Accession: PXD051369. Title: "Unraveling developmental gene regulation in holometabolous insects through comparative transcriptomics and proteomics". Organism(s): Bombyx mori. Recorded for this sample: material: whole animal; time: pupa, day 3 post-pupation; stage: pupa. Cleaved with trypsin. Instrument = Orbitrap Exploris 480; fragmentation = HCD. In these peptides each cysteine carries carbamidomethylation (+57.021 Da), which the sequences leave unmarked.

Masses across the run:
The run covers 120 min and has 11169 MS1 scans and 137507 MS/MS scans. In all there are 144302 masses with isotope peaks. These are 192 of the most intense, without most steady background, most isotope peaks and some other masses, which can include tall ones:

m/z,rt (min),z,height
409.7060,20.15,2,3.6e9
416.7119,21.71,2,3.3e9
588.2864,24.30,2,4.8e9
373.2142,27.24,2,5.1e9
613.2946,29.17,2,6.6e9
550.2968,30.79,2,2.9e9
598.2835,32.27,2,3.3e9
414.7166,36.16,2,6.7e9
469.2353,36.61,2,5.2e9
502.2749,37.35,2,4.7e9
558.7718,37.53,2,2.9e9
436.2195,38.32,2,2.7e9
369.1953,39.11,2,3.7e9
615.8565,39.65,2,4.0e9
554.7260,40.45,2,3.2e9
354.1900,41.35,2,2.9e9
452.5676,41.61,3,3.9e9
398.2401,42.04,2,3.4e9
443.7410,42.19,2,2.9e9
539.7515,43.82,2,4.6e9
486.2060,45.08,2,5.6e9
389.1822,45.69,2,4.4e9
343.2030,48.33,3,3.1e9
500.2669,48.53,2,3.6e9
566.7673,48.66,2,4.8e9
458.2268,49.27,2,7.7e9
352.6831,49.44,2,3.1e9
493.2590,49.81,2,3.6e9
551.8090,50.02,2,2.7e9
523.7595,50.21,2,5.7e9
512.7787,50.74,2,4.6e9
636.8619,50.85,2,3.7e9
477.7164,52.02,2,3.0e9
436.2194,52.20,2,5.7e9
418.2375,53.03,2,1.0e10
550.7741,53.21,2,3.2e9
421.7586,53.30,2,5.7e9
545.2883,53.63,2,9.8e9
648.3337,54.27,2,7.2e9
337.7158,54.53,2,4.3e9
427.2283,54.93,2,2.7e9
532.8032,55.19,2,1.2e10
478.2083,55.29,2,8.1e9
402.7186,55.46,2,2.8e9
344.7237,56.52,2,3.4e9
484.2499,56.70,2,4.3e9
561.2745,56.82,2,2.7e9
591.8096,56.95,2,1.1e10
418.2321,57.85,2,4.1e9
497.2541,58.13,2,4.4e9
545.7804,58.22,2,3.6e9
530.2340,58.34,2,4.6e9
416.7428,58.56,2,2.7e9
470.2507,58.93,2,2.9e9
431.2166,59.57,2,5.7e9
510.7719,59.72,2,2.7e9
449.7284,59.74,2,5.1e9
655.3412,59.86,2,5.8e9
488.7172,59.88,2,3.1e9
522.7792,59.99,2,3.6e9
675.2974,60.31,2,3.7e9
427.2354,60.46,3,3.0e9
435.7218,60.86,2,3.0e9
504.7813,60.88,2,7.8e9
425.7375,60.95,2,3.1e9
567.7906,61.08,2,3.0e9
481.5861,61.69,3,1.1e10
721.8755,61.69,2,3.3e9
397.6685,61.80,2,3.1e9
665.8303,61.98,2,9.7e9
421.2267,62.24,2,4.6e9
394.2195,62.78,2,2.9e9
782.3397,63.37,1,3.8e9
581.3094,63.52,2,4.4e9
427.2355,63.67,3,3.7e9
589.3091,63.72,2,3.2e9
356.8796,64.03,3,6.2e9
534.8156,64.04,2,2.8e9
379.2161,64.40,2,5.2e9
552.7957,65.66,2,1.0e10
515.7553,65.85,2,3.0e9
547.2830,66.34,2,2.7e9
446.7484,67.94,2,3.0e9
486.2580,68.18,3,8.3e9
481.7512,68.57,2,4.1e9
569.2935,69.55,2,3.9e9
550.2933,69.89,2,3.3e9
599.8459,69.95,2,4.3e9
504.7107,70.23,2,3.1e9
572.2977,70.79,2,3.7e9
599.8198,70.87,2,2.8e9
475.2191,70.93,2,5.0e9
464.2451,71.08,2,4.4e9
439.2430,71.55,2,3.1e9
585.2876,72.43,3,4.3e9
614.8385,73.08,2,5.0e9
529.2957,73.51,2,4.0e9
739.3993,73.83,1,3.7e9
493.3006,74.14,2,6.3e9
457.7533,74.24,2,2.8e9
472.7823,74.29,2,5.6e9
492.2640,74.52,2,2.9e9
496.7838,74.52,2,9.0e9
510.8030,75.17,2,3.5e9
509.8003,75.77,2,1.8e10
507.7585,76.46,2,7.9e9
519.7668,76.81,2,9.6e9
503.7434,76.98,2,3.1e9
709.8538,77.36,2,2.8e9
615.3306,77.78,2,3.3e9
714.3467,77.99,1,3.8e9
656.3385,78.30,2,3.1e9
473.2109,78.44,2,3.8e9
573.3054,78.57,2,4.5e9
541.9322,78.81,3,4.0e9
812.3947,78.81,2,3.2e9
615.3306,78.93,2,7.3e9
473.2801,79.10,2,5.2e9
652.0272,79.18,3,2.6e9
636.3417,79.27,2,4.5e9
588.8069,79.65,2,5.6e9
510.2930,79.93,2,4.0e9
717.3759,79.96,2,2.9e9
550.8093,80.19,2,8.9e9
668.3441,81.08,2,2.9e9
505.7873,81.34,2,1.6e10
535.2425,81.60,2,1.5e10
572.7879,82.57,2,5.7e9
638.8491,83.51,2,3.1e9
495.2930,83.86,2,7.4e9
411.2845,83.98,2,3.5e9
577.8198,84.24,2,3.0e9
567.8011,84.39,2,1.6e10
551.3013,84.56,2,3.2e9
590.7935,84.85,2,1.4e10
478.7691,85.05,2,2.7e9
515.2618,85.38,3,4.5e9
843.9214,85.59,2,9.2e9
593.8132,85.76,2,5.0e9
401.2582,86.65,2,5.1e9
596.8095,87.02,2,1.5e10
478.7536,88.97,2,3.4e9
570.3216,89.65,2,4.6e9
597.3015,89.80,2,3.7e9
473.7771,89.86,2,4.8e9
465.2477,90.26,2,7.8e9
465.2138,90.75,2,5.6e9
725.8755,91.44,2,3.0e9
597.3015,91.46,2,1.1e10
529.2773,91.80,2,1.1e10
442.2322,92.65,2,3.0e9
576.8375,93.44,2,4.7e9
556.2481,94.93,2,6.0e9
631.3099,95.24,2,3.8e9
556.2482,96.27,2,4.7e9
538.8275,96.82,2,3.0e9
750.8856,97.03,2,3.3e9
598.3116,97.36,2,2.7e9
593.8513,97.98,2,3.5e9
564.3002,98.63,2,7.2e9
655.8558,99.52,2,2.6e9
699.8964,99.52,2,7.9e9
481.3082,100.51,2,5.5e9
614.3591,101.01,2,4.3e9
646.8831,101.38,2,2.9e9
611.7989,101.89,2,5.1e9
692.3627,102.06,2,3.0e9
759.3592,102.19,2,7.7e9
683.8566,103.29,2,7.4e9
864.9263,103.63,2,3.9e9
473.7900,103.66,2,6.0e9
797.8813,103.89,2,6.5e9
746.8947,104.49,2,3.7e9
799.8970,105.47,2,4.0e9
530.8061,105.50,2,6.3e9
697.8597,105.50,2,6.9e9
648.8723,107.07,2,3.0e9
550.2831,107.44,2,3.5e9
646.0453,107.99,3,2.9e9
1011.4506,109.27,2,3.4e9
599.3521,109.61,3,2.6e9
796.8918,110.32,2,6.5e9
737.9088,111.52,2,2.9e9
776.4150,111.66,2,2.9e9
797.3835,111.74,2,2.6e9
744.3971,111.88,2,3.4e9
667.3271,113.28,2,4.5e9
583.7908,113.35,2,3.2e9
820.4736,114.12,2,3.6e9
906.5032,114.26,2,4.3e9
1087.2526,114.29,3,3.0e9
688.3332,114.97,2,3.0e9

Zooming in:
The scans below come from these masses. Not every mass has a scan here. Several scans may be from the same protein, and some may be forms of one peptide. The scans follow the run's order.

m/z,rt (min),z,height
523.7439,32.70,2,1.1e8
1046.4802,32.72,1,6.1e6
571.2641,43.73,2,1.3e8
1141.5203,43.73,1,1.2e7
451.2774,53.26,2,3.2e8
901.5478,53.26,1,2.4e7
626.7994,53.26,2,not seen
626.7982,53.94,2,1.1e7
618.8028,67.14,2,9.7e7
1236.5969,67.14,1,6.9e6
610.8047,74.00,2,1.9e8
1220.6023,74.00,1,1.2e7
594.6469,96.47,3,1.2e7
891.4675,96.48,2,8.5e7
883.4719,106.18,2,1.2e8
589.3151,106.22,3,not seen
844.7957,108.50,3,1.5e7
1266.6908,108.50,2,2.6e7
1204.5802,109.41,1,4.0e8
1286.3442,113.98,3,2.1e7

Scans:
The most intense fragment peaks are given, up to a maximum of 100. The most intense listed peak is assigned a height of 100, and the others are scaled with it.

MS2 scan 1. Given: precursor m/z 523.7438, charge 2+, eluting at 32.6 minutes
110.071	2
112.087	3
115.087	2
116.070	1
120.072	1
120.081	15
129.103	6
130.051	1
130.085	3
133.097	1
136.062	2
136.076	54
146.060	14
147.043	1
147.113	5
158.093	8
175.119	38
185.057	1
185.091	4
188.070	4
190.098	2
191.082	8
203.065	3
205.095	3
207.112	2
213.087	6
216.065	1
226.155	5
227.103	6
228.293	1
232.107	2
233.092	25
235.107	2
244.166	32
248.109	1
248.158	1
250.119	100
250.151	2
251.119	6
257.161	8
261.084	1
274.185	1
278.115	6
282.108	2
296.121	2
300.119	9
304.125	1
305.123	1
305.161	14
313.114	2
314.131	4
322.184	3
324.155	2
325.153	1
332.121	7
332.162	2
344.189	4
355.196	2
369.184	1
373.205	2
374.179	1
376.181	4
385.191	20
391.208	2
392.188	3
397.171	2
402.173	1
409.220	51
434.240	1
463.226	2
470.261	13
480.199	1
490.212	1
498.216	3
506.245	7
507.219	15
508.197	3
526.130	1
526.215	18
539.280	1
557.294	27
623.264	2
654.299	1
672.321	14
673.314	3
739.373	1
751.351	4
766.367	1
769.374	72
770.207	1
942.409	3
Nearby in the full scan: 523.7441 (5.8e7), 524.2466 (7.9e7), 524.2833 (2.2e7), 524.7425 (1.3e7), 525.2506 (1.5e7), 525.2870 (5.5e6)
Annotated peaks:
147.113 y(1)
244.166 y(2)
373.205 y(3)
470.261 y(4)
557.294 y(5)
672.321 y(6)
769.374 y(7)
385.191 y(7)++
278.115 b(2)
129.103 y(1)-H2O
130.085 y(1)-NH3
226.155 y(2)-H2O
355.196 y(3)-H2O
539.280 y(5)-H2O
261.084 b(2)-NH3
250.119 a(2)
185.057 DS-H2O internal
185.091 SP internal
203.065 DS internal
213.087 PD internal
227.103 PE internal
282.108 PDS-H2O internal
300.119 PDS internal
324.155 PEP internal
397.171 PDSP internal
526.215 PDSPE internal
623.264 PDSPEP internal
136.076 immonium Y
Best candidate: NYPDSPEPK
Reliability: 99%

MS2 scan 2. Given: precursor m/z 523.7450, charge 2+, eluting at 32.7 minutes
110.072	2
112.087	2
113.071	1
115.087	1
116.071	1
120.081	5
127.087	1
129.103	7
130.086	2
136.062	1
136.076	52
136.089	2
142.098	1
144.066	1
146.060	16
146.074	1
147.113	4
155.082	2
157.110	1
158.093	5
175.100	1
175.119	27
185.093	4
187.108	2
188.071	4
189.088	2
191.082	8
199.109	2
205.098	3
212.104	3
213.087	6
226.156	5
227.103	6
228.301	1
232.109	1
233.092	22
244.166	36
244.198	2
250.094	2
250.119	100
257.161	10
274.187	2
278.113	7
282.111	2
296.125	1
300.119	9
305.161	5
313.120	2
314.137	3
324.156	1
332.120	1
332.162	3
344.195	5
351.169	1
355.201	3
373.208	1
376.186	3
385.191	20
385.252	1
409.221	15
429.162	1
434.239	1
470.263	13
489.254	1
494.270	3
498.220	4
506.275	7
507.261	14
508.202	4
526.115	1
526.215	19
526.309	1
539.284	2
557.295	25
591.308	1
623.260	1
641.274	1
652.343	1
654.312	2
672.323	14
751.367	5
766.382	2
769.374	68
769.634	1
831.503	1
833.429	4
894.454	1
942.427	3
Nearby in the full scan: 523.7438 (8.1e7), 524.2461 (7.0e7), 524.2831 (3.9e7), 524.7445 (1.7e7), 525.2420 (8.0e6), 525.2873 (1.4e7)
The same precursor as scan 1 and at about the same time. Shared peaks include scan 1's y(1), y(2), y(3), y(4), y(5), y(6), y(7) and y(7)++.
Annotated peaks:
147.113 y(1)
244.166 y(2)
373.208 y(3)
470.263 y(4)
557.295 y(5)
672.323 y(6)
769.374 y(7)
385.191 y(7)++
278.113 b(2)
129.103 y(1)-H2O
130.086 y(1)-NH3
226.156 y(2)-H2O
355.201 y(3)-H2O
539.284 y(5)-H2O
654.312 y(6)-H2O
751.367 y(7)-H2O
376.186 y(7)-H2O++
250.119 a(2)
185.093 SP internal
199.109 PE-CO internal
213.087 PD internal
227.103 PE internal
282.111 PDS-H2O internal
296.125 SPE-H2O internal
300.119 PDS internal
314.137 SPE internal
324.156 PEP internal
429.162 DSPE internal
526.215 PDSPE internal
136.076 immonium Y
Best candidate: NYPDSPEPK
Reliability: 99%

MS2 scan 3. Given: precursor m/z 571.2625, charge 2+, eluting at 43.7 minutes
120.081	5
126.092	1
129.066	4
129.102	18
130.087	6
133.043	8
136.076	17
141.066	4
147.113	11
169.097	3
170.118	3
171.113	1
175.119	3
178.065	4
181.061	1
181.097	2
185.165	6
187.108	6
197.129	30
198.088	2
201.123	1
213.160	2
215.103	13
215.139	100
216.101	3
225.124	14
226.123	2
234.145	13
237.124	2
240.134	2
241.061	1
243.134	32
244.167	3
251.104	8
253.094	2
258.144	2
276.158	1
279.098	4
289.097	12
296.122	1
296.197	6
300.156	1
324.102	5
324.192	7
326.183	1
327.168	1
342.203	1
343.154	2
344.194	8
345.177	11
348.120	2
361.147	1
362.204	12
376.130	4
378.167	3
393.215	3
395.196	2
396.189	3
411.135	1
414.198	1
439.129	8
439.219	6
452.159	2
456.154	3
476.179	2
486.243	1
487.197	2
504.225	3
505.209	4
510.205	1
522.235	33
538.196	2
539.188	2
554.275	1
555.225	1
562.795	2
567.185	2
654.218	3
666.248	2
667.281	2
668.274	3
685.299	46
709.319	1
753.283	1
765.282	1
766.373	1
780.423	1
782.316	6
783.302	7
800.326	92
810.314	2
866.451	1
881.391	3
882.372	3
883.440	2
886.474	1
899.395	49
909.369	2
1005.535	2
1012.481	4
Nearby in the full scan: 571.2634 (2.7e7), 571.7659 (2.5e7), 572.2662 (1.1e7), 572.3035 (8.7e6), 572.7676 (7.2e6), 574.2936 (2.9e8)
Annotated peaks:
147.113 y(1)
234.145 y(2)
362.204 y(3)
522.235 y(4)
685.299 y(5)
343.154 y(5)++
800.326 y(6)
899.395 y(7)
1012.481 y(8)
243.134 b(2)
342.203 b(3)
129.102 y(1)-H2O
130.087 y(1)-NH3
344.194 y(3)-H2O
345.177 y(3)-NH3
504.225 y(4)-H2O
505.209 y(4)-NH3
668.274 y(5)-NH3
782.316 y(6)-H2O
783.302 y(6)-NH3
881.391 y(7)-H2O
882.372 y(7)-NH3
225.124 b(2)-H2O
324.192 b(3)-H2O
439.219 b(4)-H2O
215.139 a(2)
185.165 LV-CO internal
187.108 VD-CO internal
213.160 LV internal
215.103 VD internal
251.104 DY-CO internal
279.098 DY internal
289.097 CQ internal
324.102 YC internal
376.130 CQS internal
378.167 VDY internal
439.129 DYC internal
452.159 YCQ internal
538.196 VDYC internal
567.185 DYCQ internal
133.043 immonium C(cam)
136.076 immonium Y
Best candidate: ELVDYCQSK
Reliability: 99%

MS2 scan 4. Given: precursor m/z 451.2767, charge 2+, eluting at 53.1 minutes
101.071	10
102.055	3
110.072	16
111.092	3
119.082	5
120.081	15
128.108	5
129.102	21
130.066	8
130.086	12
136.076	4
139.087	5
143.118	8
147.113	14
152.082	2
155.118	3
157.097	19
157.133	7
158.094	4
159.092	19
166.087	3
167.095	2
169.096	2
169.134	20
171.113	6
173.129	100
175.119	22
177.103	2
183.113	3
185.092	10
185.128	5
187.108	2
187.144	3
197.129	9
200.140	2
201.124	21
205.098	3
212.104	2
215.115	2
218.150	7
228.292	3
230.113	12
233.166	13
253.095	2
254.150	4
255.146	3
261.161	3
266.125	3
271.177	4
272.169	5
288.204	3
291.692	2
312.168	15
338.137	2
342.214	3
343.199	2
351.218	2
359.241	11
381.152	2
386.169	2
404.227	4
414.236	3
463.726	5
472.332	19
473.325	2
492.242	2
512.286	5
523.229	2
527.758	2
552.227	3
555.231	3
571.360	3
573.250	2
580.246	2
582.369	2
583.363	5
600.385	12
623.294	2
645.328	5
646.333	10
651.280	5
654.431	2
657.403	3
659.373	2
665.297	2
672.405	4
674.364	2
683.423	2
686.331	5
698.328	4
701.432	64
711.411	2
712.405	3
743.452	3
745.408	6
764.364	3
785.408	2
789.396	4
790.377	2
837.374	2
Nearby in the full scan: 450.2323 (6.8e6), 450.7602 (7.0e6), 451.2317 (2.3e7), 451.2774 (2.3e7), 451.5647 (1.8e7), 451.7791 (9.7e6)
Annotated peaks:
175.119 y(1)
288.204 y(2)
359.241 y(3)
600.385 y(5)
701.432 y(6)
351.218 y(6)++
201.124 b(2)
158.094 y(1)-NH3
271.177 y(2)-NH3
342.214 y(3)-NH3
583.363 y(5)-NH3
683.423 y(6)-H2O
183.113 b(2)-H2O
173.129 a(2)
343.199 TQI internal
414.236 TQIA internal
101.071 immonium Q
Best candidate: TVTQIALR
Reliability: 99%

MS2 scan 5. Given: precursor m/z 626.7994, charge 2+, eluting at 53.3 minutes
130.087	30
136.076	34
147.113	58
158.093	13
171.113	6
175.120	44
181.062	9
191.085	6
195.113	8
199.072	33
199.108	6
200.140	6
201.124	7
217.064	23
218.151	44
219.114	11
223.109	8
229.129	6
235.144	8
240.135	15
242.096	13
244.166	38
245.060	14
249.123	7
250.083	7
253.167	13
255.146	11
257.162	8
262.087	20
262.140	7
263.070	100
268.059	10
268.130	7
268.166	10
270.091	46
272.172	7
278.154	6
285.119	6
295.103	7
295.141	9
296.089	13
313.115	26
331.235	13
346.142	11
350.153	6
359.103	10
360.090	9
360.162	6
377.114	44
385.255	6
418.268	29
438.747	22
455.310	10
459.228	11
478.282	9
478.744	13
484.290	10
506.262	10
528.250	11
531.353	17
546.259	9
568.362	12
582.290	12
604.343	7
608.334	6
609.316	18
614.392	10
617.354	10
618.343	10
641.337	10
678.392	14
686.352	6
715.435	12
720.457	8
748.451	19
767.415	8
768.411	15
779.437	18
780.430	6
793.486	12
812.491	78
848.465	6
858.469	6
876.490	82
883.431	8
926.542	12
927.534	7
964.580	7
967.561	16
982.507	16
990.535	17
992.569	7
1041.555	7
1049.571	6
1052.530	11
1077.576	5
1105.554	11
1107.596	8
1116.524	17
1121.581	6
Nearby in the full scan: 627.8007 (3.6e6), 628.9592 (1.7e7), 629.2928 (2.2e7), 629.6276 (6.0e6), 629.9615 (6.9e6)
Annotated peaks:
147.113 y(1)
218.151 y(2)
331.235 y(3)
418.268 y(4)
531.353 y(5)
678.392 y(6)
779.437 y(7)
876.490 y(8)
438.747 y(8)++
990.535 y(9)
1105.554 y(10)
263.070 b(2)
377.114 b(3)
130.087 y(1)-NH3
200.140 y(2)-H2O
201.124 y(2)-NH3
614.392 y(6)-CH4SO
715.435 y(7)-CH4SO
812.491 y(8)-CH4SO
1041.555 y(10)-CH4SO
199.072 b(2)-CH4SO
245.060 b(2)-H2O
313.115 b(3)-CH4SO
359.103 b(3)-H2O
360.090 b(3)-NH3
346.142 PTM[Oxidation] internal
459.228 PTM[Oxidation]L internal
546.259 PTM[Oxidation]LS internal
Best candidate: M[Oxidation]DNPTM[Oxidation]LSIAK
Reliability: 99%

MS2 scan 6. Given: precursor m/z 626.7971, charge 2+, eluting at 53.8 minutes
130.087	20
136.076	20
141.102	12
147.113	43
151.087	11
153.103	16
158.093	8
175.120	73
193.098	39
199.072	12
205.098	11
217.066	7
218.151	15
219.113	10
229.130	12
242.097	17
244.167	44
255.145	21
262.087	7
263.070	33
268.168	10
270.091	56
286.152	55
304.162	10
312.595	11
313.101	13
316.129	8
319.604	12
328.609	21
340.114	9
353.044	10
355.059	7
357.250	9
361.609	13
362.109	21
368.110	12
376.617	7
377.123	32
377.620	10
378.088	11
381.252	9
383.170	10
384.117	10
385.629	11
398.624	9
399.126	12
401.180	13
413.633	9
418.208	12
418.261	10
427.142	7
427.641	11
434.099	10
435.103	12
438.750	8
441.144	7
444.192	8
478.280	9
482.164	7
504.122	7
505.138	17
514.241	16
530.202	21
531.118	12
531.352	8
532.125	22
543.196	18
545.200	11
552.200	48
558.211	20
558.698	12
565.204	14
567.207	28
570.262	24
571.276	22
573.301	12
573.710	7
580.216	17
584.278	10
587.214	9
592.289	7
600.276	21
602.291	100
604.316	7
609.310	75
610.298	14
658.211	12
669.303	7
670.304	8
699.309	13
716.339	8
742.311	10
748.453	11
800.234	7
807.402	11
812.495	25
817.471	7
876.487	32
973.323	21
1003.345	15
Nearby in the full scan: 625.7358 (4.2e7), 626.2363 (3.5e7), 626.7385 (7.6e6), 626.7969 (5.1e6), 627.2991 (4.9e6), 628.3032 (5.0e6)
The same precursor as scan 5. Recurring here: that scan's b(2), y(1), y(2), y(5), y(8) and y(8)++.
Annotated peaks:
147.113 y(1)
218.151 y(2)
531.352 y(5)
876.487 y(8)
438.750 y(8)++
263.070 b(2)
130.087 y(1)-NH3
812.495 y(8)-CH4SO
199.072 b(2)-CH4SO
Best candidate: M[Oxidation]DNPTM[Oxidation]LSIAK
Reliability: 90%

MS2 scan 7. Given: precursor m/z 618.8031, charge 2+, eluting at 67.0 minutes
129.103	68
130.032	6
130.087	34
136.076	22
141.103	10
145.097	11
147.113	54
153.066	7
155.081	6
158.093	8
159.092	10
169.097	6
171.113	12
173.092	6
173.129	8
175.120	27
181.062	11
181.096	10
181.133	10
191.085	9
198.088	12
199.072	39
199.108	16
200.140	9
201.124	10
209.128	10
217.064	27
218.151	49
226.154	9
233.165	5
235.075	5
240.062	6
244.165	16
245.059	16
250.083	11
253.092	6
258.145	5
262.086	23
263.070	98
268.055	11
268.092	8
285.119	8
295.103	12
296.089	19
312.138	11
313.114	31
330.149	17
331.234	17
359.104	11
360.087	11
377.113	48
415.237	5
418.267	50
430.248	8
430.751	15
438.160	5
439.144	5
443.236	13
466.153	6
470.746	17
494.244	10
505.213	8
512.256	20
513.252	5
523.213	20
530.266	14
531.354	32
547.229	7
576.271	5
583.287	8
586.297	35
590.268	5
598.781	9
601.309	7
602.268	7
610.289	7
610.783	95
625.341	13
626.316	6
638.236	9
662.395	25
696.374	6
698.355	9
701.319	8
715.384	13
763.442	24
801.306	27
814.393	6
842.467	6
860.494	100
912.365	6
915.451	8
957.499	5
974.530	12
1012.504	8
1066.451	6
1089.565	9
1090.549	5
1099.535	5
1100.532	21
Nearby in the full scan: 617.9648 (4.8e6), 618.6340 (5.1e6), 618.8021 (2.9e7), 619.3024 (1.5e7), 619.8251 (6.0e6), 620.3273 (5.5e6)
Against scan 6, the neutral mass is about 15.99 Da lighter. Recurring here: scan 6's b(2), y(1), y(2) and y(5). Shifted by that mass, divided by the ion's charge: that scan's y(8) to 860.494, y(8)++ to 430.751.
Annotated peaks:
147.113 y(1)
218.151 y(2)
331.234 y(3)
418.267 y(4)
531.354 y(5)
662.395 y(6)
763.442 y(7)
860.494 y(8)
430.751 y(8)++
974.530 y(9)
1089.565 y(10)
263.070 b(2)
377.113 b(3)
129.103 y(1)-H2O
130.087 y(1)-NH3
200.140 y(2)-H2O
201.124 y(2)-NH3
199.072 b(2)-CH4SO
245.059 b(2)-H2O
313.114 b(3)-CH4SO
359.104 b(3)-H2O
360.087 b(3)-NH3
235.075 a(2)
610.289 prec-NH3++
312.138 PTM-H2O internal
330.149 PTM internal
443.236 PTML internal
530.266 PTMLS internal
Best candidate: M[Oxidation]DNPTMLSIAK
Reliability: 99%

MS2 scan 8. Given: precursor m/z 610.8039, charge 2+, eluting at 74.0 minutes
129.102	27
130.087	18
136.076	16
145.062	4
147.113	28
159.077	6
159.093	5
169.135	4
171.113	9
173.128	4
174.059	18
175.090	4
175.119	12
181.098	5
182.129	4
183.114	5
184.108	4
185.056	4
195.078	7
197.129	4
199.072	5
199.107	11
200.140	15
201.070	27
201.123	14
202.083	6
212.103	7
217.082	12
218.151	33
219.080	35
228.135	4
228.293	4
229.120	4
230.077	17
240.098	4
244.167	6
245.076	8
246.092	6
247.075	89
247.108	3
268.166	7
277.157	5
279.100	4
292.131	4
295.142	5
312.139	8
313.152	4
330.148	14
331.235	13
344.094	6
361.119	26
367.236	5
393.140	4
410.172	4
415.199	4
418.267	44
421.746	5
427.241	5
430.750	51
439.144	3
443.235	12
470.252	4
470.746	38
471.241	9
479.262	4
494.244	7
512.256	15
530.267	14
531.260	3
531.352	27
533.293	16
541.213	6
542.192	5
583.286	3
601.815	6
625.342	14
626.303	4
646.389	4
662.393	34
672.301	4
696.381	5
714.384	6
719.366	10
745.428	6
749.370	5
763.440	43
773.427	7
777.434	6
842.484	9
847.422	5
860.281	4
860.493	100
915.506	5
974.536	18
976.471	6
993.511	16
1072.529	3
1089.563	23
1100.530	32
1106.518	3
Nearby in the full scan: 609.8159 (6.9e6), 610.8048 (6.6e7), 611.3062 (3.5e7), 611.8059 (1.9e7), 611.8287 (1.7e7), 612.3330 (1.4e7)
Against scan 7, this peptide measures about 16.00 Da lighter. Shared peaks include scan 7's y(4), y(5), y(6), y(7), y(8), y(8)++, y(9) and y(10). Moved by the same mass: that scan's b(2) to 247.075, b(3) to 361.119.
Annotated peaks:
147.113 y(1)
218.151 y(2)
331.235 y(3)
418.267 y(4)
531.352 y(5)
662.393 y(6)
763.440 y(7)
860.493 y(8)
430.750 y(8)++
974.536 y(9)
1089.563 y(10)
247.075 b(2)
361.119 b(3)
129.102 y(1)-H2O
130.087 y(1)-NH3
200.140 y(2)-H2O
201.123 y(2)-NH3
745.428 y(7)-H2O
842.484 y(8)-H2O
421.746 y(8)-H2O++
479.262 y(9)-NH3++
1072.529 y(10)-NH3
344.094 b(3)-NH3
541.213 b(5)-H2O
542.192 b(5)-NH3
219.080 a(2)
171.113 PT-CO internal
181.098 PT-H2O internal
184.108 NP-CO internal
199.107 PT internal
202.083 DN-CO internal
212.103 NP internal
230.077 DN internal
295.142 NPT-H2O internal
312.139 PTM-H2O internal
313.152 NPT internal
330.148 PTM internal
443.235 PTML internal
530.267 PTMLS internal
Best candidate: MDNPTMLSIAK
Reliability: 99%

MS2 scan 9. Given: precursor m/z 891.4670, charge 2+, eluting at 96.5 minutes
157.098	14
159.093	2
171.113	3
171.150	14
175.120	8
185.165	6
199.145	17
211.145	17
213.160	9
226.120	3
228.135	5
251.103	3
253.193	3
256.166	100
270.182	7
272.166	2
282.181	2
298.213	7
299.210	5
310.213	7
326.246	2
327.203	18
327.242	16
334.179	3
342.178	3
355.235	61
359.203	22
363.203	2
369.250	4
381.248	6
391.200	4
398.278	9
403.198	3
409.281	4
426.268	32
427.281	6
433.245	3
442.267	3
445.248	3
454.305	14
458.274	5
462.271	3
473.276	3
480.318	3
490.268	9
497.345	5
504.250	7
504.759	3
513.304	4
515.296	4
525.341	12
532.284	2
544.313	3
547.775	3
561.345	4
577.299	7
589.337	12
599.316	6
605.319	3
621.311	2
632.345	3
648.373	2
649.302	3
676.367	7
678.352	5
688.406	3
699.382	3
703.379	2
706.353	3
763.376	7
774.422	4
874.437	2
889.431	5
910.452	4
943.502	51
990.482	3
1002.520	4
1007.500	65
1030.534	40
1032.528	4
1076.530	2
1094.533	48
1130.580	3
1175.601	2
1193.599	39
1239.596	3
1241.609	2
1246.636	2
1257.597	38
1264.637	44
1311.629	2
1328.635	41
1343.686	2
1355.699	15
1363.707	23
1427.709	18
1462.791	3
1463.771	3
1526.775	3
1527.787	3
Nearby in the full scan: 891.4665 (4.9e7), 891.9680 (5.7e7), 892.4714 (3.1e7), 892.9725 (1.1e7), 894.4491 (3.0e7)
Annotated peaks:
175.120 y(1)
359.203 y(3)
458.274 y(4)
706.353 y(6)
763.376 y(7)
910.452 y(8)
1007.500 y(9)
504.250 y(9)++
1094.533 y(10)
547.775 y(10)++
1257.597 y(11)
1328.635 y(12)
1427.709 y(13)
1526.775 y(14)
157.098 b(2)
256.166 b(3)
355.235 b(4)
454.305 b(5)
525.341 b(6)
688.406 b(7)
342.178 y(3)-NH3
699.382 y(7)-CH4SO
943.502 y(9)-CH4SO
990.482 y(9)-NH3
1030.534 y(10)-CH4SO
1076.530 y(10)-H2O
1193.599 y(11)-CH4SO
1239.596 y(11)-H2O
1264.637 y(12)-CH4SO
1363.707 y(13)-CH4SO
327.242 a(4)
497.345 a(6)
171.113 VA internal
171.150 VV-CO internal
199.145 VV internal
251.103 YS internal
270.182 VVA internal
298.213 VVV internal
334.179 VAY internal
369.250 VVVA internal
403.198 PFGT internal
433.245 VVAY internal
649.302 PFGTM[Oxidation]V internal
1527.787 y(14) isotope
Best candidate: GVVVVAYSPFGTM[Oxidation]VPSR
Reliability: 99%

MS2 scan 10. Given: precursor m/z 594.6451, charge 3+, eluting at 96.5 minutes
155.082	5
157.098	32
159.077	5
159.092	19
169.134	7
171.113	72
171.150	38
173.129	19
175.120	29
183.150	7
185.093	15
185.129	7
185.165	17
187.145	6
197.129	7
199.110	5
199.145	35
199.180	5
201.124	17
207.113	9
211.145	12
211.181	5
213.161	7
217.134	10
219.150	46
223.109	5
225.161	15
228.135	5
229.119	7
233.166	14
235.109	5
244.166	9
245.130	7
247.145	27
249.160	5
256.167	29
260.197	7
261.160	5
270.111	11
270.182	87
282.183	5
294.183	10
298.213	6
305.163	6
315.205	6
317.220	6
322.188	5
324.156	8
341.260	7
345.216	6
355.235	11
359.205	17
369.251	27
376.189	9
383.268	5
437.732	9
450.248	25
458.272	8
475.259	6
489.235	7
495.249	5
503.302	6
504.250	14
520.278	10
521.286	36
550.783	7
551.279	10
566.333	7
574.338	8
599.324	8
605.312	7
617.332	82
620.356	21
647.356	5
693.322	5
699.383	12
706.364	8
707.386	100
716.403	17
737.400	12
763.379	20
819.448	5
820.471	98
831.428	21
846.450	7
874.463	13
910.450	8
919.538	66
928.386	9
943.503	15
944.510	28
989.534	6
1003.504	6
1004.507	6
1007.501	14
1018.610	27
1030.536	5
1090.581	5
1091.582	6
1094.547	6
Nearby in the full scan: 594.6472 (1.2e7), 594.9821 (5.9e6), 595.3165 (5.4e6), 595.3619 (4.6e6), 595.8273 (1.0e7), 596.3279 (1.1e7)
Same neutral mass as scan 9, at another charge and at about the same time. The peaks in common include scan 9's y(1), y(3), y(4), y(6), y(7), y(8), y(9) and y(9)++.
Annotated peaks:
175.120 y(1)
359.205 y(3)
458.272 y(4)
605.312 y(5)
706.364 y(6)
763.379 y(7)
910.450 y(8)
1007.501 y(9)
504.250 y(9)++
157.098 b(2)
256.167 b(3)
355.235 b(4)
699.383 y(7)-CH4SO
846.450 y(8)-CH4SO
943.503 y(9)-CH4SO
495.249 y(9)-H2O++
1030.536 y(10)-CH4SO
Best candidate: GVVVVAYSPFGTM[Oxidation]VPSR
Reliability: 90%

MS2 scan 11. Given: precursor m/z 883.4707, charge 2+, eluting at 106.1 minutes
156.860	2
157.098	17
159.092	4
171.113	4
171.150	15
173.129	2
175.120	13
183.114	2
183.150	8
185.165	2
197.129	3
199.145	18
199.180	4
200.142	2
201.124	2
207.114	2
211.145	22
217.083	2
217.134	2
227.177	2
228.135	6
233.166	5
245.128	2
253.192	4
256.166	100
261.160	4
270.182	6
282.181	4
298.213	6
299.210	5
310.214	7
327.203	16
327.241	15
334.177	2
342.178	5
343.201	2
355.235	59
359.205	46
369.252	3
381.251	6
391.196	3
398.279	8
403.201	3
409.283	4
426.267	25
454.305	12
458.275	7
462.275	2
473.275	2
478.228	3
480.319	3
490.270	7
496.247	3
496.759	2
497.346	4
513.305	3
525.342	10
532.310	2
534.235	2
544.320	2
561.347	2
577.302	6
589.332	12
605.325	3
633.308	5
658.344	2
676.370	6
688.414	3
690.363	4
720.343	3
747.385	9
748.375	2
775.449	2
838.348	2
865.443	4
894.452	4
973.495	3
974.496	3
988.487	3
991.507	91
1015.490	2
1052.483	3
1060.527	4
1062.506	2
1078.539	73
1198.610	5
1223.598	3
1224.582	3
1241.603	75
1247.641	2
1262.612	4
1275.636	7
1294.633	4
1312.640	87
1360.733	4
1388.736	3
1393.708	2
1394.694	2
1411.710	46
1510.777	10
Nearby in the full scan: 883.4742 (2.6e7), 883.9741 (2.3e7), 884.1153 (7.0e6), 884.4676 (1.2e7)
Against scan 10, the neutral mass is about 15.99 Da lighter. The peaks in common include that scan's b(2), b(3), b(4), y(1), y(3) and y(4). Shifted by that mass: scan 10's y(6) to 690.363, y(7) to 747.385, y(8) to 894.452, y(9) to 991.507.
Annotated peaks:
175.120 y(1)
359.205 y(3)
458.275 y(4)
690.363 y(6)
747.385 y(7)
894.452 y(8)
991.507 y(9)
1078.539 y(10)
1241.603 y(11)
1312.640 y(12)
1411.710 y(13)
1510.777 y(14)
157.098 b(2)
256.166 b(3)
355.235 b(4)
454.305 b(5)
525.342 b(6)
245.128 y(2)-NH3
342.178 y(3)-NH3
973.495 y(9)-H2O
1060.527 y(10)-H2O
1223.598 y(11)-H2O
1224.582 y(11)-NH3
1294.633 y(12)-H2O
1393.708 y(13)-H2O
1394.694 y(13)-NH3
327.241 a(4)
497.346 a(6)
171.113 VA internal
171.150 VV-CO internal
197.129 VP internal
199.145 VV internal
270.182 VVA internal
298.213 VVV internal
334.177 VAY internal
369.252 VVVA internal
403.201 PFGT internal
633.308 PFGTMV internal
Best candidate: GVVVVAYSPFGTMVPSR
Reliability: 99%

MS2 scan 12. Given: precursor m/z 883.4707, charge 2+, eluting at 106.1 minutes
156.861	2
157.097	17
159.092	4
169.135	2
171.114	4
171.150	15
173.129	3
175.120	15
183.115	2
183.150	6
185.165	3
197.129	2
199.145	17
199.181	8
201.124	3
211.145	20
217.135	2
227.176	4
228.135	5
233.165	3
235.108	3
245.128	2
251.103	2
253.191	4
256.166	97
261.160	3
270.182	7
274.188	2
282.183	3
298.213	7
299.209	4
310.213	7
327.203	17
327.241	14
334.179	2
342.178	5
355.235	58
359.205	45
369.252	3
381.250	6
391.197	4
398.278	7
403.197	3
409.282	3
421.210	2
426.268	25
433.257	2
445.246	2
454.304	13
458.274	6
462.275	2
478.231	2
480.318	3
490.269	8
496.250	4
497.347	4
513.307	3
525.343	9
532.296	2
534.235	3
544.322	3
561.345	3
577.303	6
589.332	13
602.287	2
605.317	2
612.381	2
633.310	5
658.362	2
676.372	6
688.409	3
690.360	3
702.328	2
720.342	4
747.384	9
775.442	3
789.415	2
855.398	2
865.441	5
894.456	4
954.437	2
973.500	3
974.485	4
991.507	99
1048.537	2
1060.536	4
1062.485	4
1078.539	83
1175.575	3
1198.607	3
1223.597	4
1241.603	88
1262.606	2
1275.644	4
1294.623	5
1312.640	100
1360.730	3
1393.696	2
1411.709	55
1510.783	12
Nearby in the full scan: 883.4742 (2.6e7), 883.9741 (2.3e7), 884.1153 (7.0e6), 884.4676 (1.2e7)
The same precursor as scan 11 and at about the same time. Recurring here: scan 11's y(7), y(8), y(9), y(10), y(11), y(12), y(13) and y(14).
Annotated peaks:
175.120 y(1)
359.205 y(3)
458.274 y(4)
690.360 y(6)
747.384 y(7)
894.456 y(8)
991.507 y(9)
1078.539 y(10)
1241.603 y(11)
1312.640 y(12)
1411.709 y(13)
1510.783 y(14)
157.097 b(2)
256.166 b(3)
355.235 b(4)
454.304 b(5)
525.343 b(6)
688.409 b(7)
775.442 b(8)
245.128 y(2)-NH3
342.178 y(3)-NH3
973.500 y(9)-H2O
974.485 y(9)-NH3
1060.536 y(10)-H2O
1223.597 y(11)-H2O
1294.623 y(12)-H2O
1393.696 y(13)-H2O
327.241 a(4)
497.347 a(6)
169.135 VP-CO internal
171.114 VA internal
171.150 VV-CO internal
197.129 VP internal
199.145 VV internal
235.108 AY internal
251.103 YS internal
270.182 VVA internal
298.213 VVV internal
334.179 VAY internal
369.252 VVVA internal
403.197 PFGT internal
421.210 VAYS internal
633.310 PFGTMV internal
Best candidate: GVVVVAYSPFGTMVPSR
Reliability: 99%

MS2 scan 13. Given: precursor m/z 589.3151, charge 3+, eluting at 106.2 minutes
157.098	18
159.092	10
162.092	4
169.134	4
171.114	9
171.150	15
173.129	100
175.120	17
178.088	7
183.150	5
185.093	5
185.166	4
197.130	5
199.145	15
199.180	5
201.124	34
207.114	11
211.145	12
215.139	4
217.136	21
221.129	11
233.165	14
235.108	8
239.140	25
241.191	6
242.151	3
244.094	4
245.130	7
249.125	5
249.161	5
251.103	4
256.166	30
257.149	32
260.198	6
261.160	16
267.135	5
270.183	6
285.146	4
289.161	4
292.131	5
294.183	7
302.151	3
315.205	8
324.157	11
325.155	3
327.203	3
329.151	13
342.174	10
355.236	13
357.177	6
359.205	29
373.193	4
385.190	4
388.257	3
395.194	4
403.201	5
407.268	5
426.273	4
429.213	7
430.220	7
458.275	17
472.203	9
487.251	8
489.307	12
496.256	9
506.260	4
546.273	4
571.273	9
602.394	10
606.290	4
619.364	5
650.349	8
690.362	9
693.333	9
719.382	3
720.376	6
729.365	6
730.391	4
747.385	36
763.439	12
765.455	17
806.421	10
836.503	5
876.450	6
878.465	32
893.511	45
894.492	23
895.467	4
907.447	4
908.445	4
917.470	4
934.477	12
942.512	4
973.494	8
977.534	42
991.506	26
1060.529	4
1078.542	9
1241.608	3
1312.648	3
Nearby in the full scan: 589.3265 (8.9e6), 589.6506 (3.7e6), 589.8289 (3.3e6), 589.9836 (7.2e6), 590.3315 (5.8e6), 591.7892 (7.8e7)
The same neutral mass as scan 11, at another charge and at about the same time. The peaks in common include scan 11's y(3), y(4), y(6), y(7), y(9), y(10), y(11) and y(12).
Annotated peaks:
175.120 y(1)
359.205 y(3)
458.275 y(4)
690.362 y(6)
747.385 y(7)
991.506 y(9)
496.256 y(9)++
1078.542 y(10)
1241.608 y(11)
1312.648 y(12)
157.098 b(2)
256.166 b(3)
355.236 b(4)
221.129 y(4)-NH3++
876.450 y(8)-H2O
973.494 y(9)-H2O
487.251 y(9)-H2O++
1060.529 y(10)-H2O
270.183 VVA internal
302.151 PFG internal
403.201 PFGT internal
Best candidate: GVVVVAYSPFGTMVPSR
Reliability: 99%

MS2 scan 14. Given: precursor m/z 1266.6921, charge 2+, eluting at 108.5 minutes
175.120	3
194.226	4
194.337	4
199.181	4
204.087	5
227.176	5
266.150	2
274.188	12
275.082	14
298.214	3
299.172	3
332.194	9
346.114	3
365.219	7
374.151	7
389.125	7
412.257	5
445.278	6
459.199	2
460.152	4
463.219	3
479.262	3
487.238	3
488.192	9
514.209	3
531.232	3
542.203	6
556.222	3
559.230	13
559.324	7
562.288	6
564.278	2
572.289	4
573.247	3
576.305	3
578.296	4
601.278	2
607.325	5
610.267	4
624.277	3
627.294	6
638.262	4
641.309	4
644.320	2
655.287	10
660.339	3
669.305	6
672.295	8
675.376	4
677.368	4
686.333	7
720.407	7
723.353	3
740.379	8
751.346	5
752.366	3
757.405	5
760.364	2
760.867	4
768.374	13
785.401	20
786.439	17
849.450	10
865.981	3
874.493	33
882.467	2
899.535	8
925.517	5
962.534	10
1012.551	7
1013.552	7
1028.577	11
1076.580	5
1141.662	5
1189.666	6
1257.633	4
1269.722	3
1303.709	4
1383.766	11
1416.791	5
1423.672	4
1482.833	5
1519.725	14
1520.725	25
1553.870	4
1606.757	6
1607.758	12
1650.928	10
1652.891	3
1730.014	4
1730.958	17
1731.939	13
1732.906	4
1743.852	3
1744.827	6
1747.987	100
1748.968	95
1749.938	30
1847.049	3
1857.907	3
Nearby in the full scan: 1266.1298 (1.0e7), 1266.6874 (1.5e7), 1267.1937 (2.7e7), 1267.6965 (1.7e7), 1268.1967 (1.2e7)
Annotated peaks:
332.194 y(3)
445.278 y(4)
559.324 y(5)
899.535 y(8)
1028.577 y(9)
1141.662 y(10)
1269.722 y(11)
1383.766 y(12)
1482.833 y(13)
1553.870 y(14)
1650.928 y(15)
1747.987 y(16)
874.493 y(16)++
1847.049 y(17)
227.176 b(2)
298.214 b(3)
412.257 b(4)
572.289 b(5)
686.333 b(6)
785.401 b(7)
1730.958 y(16)-NH3
865.981 y(16)-NH3++
669.305 b(6)-NH3
768.374 b(7)-NH3
199.181 a(2)
757.405 a(7)
266.150 PPA internal
299.172 LAN internal
365.219 VPPA internal
374.151 CNV internal
389.125 NCN internal
479.262 PPAVN internal
488.192 NCNV internal
607.325 PPAVNQ internal
Best candidate: LLANCNVPPAVNQIEINLNLGQK
Reliability: 99%

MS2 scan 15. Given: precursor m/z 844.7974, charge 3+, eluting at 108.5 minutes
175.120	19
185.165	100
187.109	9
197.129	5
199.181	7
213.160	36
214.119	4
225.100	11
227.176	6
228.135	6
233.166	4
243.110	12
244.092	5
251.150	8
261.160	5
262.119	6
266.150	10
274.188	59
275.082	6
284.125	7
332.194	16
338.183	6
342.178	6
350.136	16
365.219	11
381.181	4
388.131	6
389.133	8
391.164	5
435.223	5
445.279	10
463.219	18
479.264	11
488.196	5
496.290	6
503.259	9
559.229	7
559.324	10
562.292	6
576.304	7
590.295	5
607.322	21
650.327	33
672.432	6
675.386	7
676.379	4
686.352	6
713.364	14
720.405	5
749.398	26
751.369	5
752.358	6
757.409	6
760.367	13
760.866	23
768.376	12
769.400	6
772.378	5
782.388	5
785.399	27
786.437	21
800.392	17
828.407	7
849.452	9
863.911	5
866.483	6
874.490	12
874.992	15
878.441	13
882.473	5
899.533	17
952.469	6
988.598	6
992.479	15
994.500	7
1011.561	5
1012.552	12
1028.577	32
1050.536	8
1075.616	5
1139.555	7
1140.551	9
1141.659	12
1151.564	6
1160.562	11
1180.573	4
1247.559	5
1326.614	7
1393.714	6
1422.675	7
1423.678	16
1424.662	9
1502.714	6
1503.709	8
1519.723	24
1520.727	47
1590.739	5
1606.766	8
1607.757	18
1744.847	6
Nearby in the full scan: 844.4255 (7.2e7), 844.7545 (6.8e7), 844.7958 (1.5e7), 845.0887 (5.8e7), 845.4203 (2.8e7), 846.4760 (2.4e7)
Same neutral mass as scan 14, in a different charge state and at about the same time. Recurring here: that scan's b(7), y(3), y(4), y(5), y(8), y(9), y(10) and y(16)++.
Annotated peaks:
332.194 y(3)
445.279 y(4)
559.324 y(5)
899.533 y(8)
1028.577 y(9)
1141.659 y(10)
874.490 y(16)++
769.400 y(21)+++
227.176 b(2)
785.399 b(7)
1050.536 b(10)
1011.561 y(9)-NH3
768.376 b(7)-NH3
199.181 a(2)
757.409 a(7)
874.992 y(16)++ isotope
Best candidate: LLANCNVPPAVNQIEINLNLGQK
Reliability: 90%

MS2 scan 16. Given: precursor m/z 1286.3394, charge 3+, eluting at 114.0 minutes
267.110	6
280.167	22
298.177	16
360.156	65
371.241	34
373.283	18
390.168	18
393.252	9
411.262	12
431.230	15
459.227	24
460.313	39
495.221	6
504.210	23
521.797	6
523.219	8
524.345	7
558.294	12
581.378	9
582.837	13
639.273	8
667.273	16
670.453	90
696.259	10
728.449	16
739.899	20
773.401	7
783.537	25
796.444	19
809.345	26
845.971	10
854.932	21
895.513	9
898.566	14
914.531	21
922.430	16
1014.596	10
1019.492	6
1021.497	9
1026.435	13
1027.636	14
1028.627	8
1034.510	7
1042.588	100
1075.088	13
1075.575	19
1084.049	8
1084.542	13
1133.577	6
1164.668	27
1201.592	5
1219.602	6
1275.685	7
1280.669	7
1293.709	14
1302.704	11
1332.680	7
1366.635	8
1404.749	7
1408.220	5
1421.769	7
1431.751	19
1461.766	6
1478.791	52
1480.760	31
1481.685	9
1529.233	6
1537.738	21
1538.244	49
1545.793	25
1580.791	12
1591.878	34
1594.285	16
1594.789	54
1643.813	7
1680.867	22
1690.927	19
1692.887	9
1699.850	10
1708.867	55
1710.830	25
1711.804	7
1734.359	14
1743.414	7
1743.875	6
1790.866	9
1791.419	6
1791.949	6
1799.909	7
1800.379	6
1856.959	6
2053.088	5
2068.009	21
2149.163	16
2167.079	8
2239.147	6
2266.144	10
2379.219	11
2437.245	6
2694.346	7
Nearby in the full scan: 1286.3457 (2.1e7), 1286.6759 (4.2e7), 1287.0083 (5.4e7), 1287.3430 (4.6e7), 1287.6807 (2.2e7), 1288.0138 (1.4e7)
Annotated peaks:
373.283 y(3)
460.313 y(4)
670.453 y(6)
783.537 y(7)
898.566 y(8)
1164.668 y(10)
582.837 y(10)++
1293.709 y(11)
1421.769 y(12)
1478.791 y(13)
739.899 y(13)++
1591.878 y(14)
796.444 y(14)++
845.971 y(15)++
895.513 y(16)++
2149.163 y(19)
1075.088 y(19)++
1408.220 y(24)++
371.241 b(3)
581.378 b(5)
728.449 b(6)
914.531 b(7)
1042.588 b(8)
521.797 b(8)++
1302.704 b(10)
1431.751 b(11)
1545.793 b(12)
773.401 b(12)++
1708.867 b(13)
854.932 b(13)++
2068.009 b(16)
1034.510 b(16)++
2167.079 b(17)
1084.049 b(17)++
2266.144 b(18)
1133.577 b(18)++
2379.219 b(19)
1537.738 b(25)++
1594.285 b(26)++
1404.749 y(12)-NH3
1461.766 y(13)-NH3
1529.233 b(25)-NH3++
1734.359 b(29)-NH3++
1014.596 a(8)
1680.867 a(13)
1280.669 prec-NH3+++
267.110 EH internal
280.167 PIS-H2O internal
298.177 PIS internal
360.156 PFD internal
390.168 PYE internal
411.262 IPIS internal
459.227 PFDV internal
495.221 HEDI internal
504.210 PYEN internal
523.219 YPFD internal
524.345 PISLL internal
558.294 PFDVV internal
667.273 PYENY internal
1084.542 b(17)++ isotope
1538.244 b(25)++ isotope
1594.789 b(26)++ isotope
Best candidate: TIRPLFWQPYENYPFDVVLGQEHEDIPISLLK
Reliability: 99%

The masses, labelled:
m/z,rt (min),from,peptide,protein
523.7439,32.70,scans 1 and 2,NYPDSPEPK,NADP-dependent oxidoreductase domain-containing protein (A0A8R2AQ67)
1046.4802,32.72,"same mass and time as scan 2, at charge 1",NYPDSPEPK,NADP-dependent oxidoreductase domain-containing protein (A0A8R2AQ67)
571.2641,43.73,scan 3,ELVDYCQSK,NADP-dependent oxidoreductase domain-containing protein (A0A8R2AQ67)
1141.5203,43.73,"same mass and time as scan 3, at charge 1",ELVDYCQSK,NADP-dependent oxidoreductase domain-containing protein (A0A8R2AQ67)
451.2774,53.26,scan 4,TVTQIALR,NADP-dependent oxidoreductase domain-containing protein (A0A8R2AQ67)
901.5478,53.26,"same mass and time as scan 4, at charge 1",TVTQIALR,NADP-dependent oxidoreductase domain-containing protein (A0A8R2AQ67)
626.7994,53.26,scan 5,M[Oxidation]DNPTM[Oxidation]LSIAK,NADP-dependent oxidoreductase domain-containing protein (A0A8R2AQ67)
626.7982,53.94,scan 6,M[Oxidation]DNPTM[Oxidation]LSIAK,NADP-dependent oxidoreductase domain-containing protein (A0A8R2AQ67)
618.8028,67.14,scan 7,M[Oxidation]DNPTMLSIAK,NADP-dependent oxidoreductase domain-containing protein (A0A8R2AQ67)
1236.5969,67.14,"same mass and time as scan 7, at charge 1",M[Oxidation]DNPTMLSIAK,NADP-dependent oxidoreductase domain-containing protein (A0A8R2AQ67)
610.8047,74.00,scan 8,MDNPTMLSIAK,NADP-dependent oxidoreductase domain-containing protein (A0A8R2AQ67)
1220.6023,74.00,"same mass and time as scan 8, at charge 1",MDNPTMLSIAK,NADP-dependent oxidoreductase domain-containing protein (A0A8R2AQ67)
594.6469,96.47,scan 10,GVVVVAYSPFGTM[Oxidation]VPSR,NADP-dependent oxidoreductase domain-containing protein (A0A8R2AQ67)
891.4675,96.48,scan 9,GVVVVAYSPFGTM[Oxidation]VPSR,NADP-dependent oxidoreductase domain-containing protein (A0A8R2AQ67)
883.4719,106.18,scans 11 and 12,GVVVVAYSPFGTMVPSR,NADP-dependent oxidoreductase domain-containing protein (A0A8R2AQ67)
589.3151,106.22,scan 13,GVVVVAYSPFGTMVPSR,NADP-dependent oxidoreductase domain-containing protein (A0A8R2AQ67)
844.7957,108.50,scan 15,LLANCNVPPAVNQIEINLNLGQK,NADP-dependent oxidoreductase domain-containing protein (A0A8R2AQ67)
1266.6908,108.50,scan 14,LLANCNVPPAVNQIEINLNLGQK,NADP-dependent oxidoreductase domain-containing protein (A0A8R2AQ67)
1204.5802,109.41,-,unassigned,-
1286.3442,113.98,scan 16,TIRPLFWQPYENYPFDVVLGQEHEDIPISLLK,NADP-dependent oxidoreductase domain-containing protein (A0A8R2AQ67)

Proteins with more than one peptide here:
- Scans 1, 2, 3, 4, 5, 6, 7, 8, 9, 10, 11, 12, 13, 14, 15 and 16: 7 peptides of NADP-dependent oxidoreductase domain-containing protein (A0A8R2AQ67). These scans cover residues 173-241, 246-253 and 300-331 of its 341 residues.